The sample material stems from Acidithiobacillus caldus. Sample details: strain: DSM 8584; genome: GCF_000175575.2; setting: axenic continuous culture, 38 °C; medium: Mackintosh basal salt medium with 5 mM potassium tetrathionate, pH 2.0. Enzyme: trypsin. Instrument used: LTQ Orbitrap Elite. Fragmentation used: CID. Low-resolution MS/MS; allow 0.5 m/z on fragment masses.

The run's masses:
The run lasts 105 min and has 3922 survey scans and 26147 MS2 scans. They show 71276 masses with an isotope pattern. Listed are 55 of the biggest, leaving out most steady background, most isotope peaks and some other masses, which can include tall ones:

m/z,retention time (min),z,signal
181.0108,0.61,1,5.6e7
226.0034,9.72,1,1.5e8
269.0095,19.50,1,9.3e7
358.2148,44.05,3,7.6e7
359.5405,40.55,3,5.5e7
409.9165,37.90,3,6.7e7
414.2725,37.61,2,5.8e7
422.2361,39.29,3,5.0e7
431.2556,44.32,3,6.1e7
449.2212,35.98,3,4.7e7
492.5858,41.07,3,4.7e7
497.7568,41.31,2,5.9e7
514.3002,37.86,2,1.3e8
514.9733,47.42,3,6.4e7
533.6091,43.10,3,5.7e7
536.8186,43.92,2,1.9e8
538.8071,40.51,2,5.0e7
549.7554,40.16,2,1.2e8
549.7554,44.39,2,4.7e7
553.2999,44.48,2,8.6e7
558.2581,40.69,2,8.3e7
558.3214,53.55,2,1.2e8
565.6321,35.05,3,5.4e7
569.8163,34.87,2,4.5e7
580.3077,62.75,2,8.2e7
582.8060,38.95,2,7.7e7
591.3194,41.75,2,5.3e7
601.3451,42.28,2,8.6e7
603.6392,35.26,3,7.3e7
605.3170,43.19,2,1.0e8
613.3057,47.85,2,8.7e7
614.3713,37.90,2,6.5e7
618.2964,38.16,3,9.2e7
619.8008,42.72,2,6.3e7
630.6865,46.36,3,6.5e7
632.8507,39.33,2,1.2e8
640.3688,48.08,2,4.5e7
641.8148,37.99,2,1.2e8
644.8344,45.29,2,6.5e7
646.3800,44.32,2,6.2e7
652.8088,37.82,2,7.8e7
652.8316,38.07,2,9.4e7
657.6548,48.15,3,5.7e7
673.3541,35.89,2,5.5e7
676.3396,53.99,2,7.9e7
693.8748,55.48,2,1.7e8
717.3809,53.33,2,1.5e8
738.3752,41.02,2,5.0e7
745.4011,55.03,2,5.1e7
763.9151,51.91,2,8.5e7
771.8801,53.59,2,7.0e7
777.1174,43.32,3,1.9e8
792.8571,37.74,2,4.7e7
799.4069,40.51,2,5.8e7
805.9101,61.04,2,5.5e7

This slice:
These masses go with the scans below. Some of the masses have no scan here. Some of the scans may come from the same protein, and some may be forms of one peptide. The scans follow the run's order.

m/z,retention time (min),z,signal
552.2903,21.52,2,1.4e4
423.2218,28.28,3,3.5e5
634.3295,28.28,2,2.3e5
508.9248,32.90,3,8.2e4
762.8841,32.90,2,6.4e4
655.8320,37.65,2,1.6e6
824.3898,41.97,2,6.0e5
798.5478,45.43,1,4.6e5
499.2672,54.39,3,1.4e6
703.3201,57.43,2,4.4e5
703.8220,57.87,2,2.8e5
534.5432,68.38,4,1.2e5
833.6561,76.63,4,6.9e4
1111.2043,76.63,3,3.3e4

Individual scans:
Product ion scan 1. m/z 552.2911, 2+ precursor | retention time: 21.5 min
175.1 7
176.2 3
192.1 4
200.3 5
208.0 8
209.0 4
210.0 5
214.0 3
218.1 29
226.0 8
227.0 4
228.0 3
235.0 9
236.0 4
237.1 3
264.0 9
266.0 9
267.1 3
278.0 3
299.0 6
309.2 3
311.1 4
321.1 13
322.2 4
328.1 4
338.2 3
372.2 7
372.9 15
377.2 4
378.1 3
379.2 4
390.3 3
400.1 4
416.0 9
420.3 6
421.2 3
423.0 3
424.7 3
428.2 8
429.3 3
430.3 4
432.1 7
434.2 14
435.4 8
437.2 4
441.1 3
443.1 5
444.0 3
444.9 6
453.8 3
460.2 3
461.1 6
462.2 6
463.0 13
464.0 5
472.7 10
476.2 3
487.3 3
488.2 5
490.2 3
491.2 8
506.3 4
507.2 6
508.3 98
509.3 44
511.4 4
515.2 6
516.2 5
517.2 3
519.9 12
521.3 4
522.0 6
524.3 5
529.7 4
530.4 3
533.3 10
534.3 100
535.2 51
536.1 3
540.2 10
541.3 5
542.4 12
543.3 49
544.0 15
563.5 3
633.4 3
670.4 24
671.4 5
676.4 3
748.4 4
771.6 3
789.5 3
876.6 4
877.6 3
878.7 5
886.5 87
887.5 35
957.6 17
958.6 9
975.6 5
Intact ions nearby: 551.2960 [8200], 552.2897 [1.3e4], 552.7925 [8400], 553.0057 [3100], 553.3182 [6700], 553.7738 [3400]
Sequence: ARAEIETDAK [0.95]
From: DNA gyrase subunit A (gyrA, A0A1E7YNE4)
Annotation:
218.1  y2
428.2  b4
429.3  b4+i
434.2  y4
543.3  p-H2O^2
670.4  b6
671.4  b6+i
676.4  y6
876.6  y8
877.6  y8+i
886.5  b8
887.5  b8+i
957.6  b9
958.6  b9+i

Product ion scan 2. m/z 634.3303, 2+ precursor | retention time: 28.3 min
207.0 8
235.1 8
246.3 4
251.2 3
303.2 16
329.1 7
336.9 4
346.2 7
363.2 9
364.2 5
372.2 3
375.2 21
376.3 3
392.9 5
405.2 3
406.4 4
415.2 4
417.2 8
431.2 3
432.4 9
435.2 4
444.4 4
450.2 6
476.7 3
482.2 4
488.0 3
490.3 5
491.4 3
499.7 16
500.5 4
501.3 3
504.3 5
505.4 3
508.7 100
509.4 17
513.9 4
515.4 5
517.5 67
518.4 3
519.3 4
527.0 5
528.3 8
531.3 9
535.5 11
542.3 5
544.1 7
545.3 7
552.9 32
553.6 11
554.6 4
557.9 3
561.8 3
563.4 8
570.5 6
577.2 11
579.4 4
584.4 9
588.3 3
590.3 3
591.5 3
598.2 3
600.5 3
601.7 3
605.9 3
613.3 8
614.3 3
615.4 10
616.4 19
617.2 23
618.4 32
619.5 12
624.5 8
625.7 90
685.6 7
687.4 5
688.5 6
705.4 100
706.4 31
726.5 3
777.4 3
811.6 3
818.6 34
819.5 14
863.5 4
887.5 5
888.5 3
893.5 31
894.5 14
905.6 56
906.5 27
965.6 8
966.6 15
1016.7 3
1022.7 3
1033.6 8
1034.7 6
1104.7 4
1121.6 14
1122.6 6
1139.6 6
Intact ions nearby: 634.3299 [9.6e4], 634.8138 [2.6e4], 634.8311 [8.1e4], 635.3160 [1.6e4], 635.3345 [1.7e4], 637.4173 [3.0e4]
Sequence: YAQSLSSRPMK [0.99]
From: 5-methyltetrahydropteroyltriglutamate--homocysteine methyltransferase (metE, A0A1E7YXM6)
Annotation:
207.0  a2
235.1  b2
346.2  b3-NH3
363.2  b3
375.2  y3
376.3  y3+i
432.4  b4-H2O
450.2  b4
517.5  y9^2
531.3  y4
545.3  b5-H2O
552.9  y10^2
563.4  b5
618.4  y5
619.5  y5+i
625.7  p-H2O^2
687.4  y6-H2O
688.5  y6-NH3
705.4  y6
706.4  y6+i
818.6  y7
819.5  y7+i
887.5  y8-H2O
893.5  b8
894.5  b8+i
905.6  y8
906.5  y8+i
1016.7  y9-NH3
1033.6  y9
1034.7  y9+i
1121.6  b10
1122.6  b10+i

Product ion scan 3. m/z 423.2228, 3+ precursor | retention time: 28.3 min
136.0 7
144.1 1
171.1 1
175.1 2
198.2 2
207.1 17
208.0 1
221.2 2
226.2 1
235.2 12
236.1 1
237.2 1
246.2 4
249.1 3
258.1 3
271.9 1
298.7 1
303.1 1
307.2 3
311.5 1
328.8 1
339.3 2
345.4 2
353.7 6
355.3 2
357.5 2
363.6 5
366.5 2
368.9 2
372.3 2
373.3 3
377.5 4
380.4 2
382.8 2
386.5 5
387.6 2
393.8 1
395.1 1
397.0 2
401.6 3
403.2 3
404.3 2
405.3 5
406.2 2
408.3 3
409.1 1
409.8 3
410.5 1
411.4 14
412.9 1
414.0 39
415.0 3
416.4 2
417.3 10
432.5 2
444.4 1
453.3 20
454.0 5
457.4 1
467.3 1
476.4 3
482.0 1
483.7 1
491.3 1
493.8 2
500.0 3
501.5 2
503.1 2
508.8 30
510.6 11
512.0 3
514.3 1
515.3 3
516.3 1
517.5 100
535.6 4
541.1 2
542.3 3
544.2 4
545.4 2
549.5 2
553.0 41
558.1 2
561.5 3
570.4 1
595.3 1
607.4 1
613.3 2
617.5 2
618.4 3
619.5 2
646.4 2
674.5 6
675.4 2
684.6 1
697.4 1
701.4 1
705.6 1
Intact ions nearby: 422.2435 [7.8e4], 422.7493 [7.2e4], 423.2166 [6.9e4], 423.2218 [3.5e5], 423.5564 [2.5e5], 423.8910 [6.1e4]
The same neutral mass as scan 2, at another charge and at about the same time. The peaks in common include scan 2's b2, y5, y9^2 and y10^2.
Sequence: YAQSLSSRPMK [0.98]
From: 5-methyltetrahydropteroyltriglutamate--homocysteine methyltransferase (metE, A0A1E7YXM6)
Annotation:
207.1  a2 or y5^3
235.2  b2
409.8  y7^2
417.3  p-H2O^3
453.3  y8^2
517.5  y9^2
553.0  y10^2
618.4  y5

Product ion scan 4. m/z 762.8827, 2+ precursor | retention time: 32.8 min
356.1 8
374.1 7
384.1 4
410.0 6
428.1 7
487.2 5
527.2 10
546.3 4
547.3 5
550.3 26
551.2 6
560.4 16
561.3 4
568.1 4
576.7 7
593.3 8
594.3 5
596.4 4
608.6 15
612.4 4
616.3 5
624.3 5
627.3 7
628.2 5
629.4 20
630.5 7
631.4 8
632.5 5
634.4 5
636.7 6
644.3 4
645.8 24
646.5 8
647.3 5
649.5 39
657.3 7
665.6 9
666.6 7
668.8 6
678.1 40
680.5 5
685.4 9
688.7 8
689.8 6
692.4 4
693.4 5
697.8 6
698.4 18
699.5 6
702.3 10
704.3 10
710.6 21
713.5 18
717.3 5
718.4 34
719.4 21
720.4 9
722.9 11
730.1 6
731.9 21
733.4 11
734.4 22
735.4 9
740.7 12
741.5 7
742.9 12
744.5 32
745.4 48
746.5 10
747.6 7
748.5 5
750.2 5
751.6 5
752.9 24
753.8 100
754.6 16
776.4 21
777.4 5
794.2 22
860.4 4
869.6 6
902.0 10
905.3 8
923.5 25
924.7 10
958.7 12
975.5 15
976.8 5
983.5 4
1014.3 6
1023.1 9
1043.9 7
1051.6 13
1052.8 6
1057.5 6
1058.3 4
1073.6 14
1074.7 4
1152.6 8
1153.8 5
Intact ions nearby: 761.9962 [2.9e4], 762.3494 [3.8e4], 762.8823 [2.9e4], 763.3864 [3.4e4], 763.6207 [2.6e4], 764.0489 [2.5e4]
Sequence: VATTTKEEDFVER [0.99]
From: DNA gyrase subunit A (gyrA, A0A1E7YNE4)
Annotation:
550.3  y4
551.2  y4+i
678.1  y11^2
713.5  y12^2 or b7-H2O
753.8  p-H2O^2
776.4  y6-H2O
860.4  b8
923.5  y7
924.7  y7+i
975.5  b9
1051.6  y8
1052.8  y8+i
1152.6  y9
1153.8  y9+i

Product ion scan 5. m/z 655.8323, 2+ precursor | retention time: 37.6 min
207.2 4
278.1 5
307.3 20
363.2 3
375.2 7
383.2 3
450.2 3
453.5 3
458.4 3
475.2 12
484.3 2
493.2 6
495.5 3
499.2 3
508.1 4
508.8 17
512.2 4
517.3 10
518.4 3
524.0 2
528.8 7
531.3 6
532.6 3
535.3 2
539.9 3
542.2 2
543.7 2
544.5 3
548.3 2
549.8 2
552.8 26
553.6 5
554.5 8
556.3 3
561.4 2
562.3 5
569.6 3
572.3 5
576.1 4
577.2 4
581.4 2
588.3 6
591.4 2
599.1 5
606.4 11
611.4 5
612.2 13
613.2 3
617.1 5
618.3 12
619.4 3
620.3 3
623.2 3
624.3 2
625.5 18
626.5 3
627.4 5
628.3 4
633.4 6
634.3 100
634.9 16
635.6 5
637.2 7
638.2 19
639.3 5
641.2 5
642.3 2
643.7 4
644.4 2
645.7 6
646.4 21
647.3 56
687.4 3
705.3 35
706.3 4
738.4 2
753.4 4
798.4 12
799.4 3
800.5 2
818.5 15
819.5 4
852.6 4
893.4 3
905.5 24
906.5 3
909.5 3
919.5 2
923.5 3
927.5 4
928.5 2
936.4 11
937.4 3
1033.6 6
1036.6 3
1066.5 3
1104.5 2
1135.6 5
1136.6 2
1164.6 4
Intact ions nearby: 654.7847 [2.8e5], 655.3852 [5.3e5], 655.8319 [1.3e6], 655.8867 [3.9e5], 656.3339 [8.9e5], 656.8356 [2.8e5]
Relative to scan 2, the neutral mass is about 43.00 Da heavier. Recurring here: that scan's y3, y4, y5, y6, y7, y8 and y10^2. Shifted by that mass: that scan's b4 to 493.2, b5 to 606.4, b8 to 936.4, b10 to 1164.6.
Sequence: (+43.01)-YAQSLSSRPMK [0.90]
From: 5-methyltetrahydropteroyltriglutamate--homocysteine methyltransferase (metE, A0A1E7YXM6)
Annotation:
207.2  b1
375.2  y3
475.2  b4-H2O
493.2  b4
517.3  y9^2 or b9^2
531.3  y4
552.8  y10^2
588.3  b5-H2O
606.4  b5
618.3  y5
619.4  y5+i
647.3  p-H2O^2
687.4  y6-H2O
705.3  y6
706.3  y6+i
818.5  y7
819.5  y7+i
905.5  y8
906.5  y8+i
936.4  b8
937.4  b8+i
1104.5  y10
1164.6  b10

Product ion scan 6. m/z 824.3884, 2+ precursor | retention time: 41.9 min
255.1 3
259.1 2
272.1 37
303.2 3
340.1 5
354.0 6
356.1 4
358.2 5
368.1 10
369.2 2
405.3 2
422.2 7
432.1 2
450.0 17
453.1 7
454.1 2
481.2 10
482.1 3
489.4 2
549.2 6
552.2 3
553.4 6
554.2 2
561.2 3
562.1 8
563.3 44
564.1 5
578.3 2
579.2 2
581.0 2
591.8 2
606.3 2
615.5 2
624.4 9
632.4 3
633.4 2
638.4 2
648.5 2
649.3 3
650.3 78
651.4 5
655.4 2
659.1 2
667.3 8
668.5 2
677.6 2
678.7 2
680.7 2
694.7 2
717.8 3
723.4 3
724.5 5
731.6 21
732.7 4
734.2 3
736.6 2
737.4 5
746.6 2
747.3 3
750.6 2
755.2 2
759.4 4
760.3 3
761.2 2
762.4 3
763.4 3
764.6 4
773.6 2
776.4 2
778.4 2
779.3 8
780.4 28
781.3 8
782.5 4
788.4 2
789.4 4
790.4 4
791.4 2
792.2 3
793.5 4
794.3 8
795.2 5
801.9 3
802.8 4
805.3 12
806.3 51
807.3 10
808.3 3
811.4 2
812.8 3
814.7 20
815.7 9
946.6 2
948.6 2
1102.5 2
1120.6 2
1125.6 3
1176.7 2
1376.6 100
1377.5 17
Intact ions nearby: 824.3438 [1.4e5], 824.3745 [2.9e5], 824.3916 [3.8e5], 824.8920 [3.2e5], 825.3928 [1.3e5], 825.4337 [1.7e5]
Sequence: none found

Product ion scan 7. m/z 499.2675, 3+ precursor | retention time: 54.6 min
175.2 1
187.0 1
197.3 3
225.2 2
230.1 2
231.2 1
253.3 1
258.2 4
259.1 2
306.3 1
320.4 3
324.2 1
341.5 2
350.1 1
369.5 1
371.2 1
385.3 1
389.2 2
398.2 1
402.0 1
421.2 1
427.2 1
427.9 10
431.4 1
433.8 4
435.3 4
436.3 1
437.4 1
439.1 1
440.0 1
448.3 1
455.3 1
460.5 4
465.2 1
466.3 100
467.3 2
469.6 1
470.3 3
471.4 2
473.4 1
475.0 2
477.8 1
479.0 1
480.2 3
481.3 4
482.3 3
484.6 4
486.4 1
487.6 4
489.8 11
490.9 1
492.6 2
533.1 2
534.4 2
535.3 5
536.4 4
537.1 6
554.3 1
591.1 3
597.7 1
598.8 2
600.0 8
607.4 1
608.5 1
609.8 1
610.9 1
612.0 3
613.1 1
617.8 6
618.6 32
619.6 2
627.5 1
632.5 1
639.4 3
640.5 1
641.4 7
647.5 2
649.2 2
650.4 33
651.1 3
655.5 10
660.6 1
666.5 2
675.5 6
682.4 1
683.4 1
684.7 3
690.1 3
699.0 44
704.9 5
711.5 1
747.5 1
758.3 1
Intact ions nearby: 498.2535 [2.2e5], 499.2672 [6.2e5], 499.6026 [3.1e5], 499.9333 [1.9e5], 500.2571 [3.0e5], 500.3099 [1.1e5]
Sequence: VPTEAEMVHLLEK [0.99]
From: 5-methyltetrahydropteroyltriglutamate--homocysteine methyltransferase (metE, A0A1E7YXM6)
Annotation:
197.3  b2
258.2  y2-H2O
389.2  y3
427.9  y11-H2O^3
435.3  y7^2
466.3  y12^3
480.2  b5-H2O
535.3  y9^2
600.0  y10^2
639.4  y5
640.5  y5+i
650.4  y11^2
675.5  b12^2
699.0  y12^2

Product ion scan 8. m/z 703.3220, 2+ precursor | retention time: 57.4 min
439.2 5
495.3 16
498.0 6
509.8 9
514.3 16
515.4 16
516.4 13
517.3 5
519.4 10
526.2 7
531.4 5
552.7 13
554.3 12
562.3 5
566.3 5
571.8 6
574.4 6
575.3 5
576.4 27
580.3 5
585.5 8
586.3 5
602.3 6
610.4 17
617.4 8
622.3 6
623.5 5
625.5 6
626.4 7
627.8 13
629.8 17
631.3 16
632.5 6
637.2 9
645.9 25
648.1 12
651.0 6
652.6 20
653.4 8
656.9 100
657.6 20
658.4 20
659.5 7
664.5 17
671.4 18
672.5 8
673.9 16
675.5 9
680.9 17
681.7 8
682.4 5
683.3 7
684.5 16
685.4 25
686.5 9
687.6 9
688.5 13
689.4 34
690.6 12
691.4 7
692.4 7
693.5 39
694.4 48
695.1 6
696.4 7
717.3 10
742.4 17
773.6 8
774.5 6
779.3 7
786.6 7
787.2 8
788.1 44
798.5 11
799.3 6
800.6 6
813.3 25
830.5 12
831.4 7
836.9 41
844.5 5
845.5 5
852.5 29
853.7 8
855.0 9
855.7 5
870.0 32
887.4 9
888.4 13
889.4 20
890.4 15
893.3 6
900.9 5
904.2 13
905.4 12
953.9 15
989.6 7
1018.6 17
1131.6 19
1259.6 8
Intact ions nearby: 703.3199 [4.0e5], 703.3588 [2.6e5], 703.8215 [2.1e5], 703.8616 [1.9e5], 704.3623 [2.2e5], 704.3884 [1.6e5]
Sequence: DWDHYLGWASR [0.99]
From: 5-methyltetrahydropteroyltriglutamate--homocysteine methyltransferase (metE, A0A1E7YXM6)
Annotation:
495.3  y8^2
519.4  y4
526.2  a4
554.3  b4
576.4  y5
645.9  y10^2
689.4  y6
690.6  y6+i
694.4  p-H2O^2
717.3  b5
830.5  b6
831.4  b6+i
852.5  y7
853.7  y7+i
887.4  b7
989.6  y8

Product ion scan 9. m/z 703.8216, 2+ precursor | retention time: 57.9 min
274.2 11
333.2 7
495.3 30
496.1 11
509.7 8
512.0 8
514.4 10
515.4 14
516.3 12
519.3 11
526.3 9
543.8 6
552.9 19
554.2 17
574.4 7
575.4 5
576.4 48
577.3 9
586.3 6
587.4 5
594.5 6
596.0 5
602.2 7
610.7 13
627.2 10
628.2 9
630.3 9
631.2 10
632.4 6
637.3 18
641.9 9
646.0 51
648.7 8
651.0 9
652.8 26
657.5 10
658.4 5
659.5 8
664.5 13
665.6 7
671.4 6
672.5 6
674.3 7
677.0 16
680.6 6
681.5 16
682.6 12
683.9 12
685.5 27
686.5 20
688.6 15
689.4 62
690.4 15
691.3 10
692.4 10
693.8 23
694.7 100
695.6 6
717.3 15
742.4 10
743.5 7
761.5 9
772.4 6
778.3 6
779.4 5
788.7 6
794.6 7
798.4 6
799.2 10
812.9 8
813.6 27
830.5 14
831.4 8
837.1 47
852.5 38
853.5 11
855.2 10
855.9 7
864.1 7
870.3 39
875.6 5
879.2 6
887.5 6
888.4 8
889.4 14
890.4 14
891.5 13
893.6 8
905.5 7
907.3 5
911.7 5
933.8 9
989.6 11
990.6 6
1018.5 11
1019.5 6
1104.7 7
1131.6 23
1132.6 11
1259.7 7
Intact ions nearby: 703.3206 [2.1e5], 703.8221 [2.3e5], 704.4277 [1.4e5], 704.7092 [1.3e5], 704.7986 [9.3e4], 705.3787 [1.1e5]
Sequence: DWDHYLGWASR as its M+1 isotope [0.99]
From: 5-methyltetrahydropteroyltriglutamate--homocysteine methyltransferase (metE, A0A1E7YXM6)
Annotation:
274.2  a2
333.2  y3
495.3  y8^2
519.3  y4
526.3  a4
552.9  y9^2
554.2  b4
576.4  y5
577.3  y5+i
646.0  y10^2
671.4  y6-H2O
689.4  y6
690.4  y6+i
694.7  p-H2O^2
717.3  b5
830.5  b6
831.4  b6+i
852.5  y7
853.5  y7+i
887.5  b7
989.6  y8
990.6  y8+i
1104.7  y9

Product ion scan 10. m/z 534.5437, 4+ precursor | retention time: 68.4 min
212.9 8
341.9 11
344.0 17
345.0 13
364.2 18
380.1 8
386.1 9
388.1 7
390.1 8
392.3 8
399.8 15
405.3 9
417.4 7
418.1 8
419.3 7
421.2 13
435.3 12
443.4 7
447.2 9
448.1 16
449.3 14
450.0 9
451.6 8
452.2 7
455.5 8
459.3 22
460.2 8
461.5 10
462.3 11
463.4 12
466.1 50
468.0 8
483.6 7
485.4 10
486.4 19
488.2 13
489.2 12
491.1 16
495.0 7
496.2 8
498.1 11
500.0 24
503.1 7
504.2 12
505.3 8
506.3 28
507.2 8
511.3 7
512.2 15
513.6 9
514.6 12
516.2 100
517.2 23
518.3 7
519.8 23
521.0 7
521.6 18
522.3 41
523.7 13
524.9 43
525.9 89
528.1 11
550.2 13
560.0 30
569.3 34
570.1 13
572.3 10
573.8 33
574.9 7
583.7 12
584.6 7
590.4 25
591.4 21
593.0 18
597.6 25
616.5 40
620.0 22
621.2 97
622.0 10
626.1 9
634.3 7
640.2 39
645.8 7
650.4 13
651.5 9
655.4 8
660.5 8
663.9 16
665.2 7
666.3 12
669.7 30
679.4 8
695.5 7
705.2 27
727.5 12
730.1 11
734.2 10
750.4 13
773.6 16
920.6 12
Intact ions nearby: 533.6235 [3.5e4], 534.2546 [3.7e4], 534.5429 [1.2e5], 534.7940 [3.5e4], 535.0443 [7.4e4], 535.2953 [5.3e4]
Sequence: TRKWPEVTPALEHMVAAAK [0.99]
From: 5-methyltetrahydropteroyltriglutamate--homocysteine methyltransferase (metE, A0A1E7YXM6)
Annotation:
459.3  y5
460.2  y5+i
485.4  y9^2
500.0  b8^2
516.2  b13^3
522.3  y15^3
569.3  y11^2
572.3  b4 or y6-H2O
590.4  y6
616.5  b16^3
620.0  y12^2
640.2  b11^2 or b17^3
660.5  y13-H2O^2
669.7  y13^2
705.2  b12^2
727.5  y7
734.2  y14^2
773.6  b13^2 or y15-H2O^2

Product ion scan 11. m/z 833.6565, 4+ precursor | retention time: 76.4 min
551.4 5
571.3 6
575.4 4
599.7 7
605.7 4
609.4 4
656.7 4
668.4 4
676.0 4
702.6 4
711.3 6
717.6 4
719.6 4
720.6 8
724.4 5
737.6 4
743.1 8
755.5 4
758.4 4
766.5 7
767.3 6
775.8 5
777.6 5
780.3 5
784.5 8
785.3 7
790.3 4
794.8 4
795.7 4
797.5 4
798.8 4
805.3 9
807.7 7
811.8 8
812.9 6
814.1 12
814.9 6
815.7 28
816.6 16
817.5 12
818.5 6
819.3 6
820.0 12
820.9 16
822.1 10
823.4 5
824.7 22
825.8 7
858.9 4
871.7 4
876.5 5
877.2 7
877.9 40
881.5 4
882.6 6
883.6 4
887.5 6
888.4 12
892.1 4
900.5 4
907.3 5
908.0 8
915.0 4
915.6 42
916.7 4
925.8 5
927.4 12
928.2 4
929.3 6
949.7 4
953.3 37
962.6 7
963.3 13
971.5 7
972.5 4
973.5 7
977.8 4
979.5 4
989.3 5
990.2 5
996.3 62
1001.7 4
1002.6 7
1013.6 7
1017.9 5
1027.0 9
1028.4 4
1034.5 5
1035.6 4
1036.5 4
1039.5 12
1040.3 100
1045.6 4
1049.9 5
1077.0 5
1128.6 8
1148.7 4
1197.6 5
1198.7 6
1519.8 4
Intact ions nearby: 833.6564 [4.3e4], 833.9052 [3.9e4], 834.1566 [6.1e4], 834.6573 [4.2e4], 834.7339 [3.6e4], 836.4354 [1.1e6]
Sequence: SQMELLDAFAHFQYPNEIGPGVYDIHSPR [0.99]
From: 5-methyltetrahydropteroyltriglutamate--homocysteine methyltransferase (metE, A0A1E7YXM6)
Annotation:
609.4  y5
724.4  y6
815.7  y21^3
877.9  y23^3
887.5  y7
888.4  b8
915.6  y24^3
953.3  y25^3
996.3  y26^3
1039.5  y27^3
1197.6  y11

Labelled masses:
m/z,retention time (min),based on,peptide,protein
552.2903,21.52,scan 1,ARAEIETDAK,gyrA
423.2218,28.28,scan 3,YAQSLSSRPMK,metE
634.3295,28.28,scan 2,YAQSLSSRPMK,metE
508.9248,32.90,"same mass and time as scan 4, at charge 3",VATTTKEEDFVER,gyrA
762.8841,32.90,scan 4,VATTTKEEDFVER,gyrA
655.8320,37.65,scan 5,(+43.01)-YAQSLSSRPMK,metE
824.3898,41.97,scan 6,unassigned,-
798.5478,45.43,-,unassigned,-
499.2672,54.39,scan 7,VPTEAEMVHLLEK,metE
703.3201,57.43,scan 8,DWDHYLGWASR,metE
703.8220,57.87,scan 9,DWDHYLGWASR as its M+1 isotope,metE
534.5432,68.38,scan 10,TRKWPEVTPALEHMVAAAK,metE
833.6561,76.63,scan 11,SQMELLDAFAHFQYPNEIGPGVYDIHSPR,metE
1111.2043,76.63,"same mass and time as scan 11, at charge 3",SQMELLDAFAHFQYPNEIGPGVYDIHSPR,metE

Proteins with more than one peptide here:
- Scans 1 and 4: 2 peptides of DNA gyrase subunit A (gyrA, A0A1E7YNE4). These scans cover residues 244-253 and 559-571 of its 847 residues.
- Scans 2, 3, 5, 7, 8, 9, 10 and 11: 5 peptides of 5-methyltetrahydropteroyltriglutamate--homocysteine methyltransferase (metE, A0A1E7YXM6). These scans cover residues 568-578, 642-652, 698-739 and 759-777 of its 783 residues.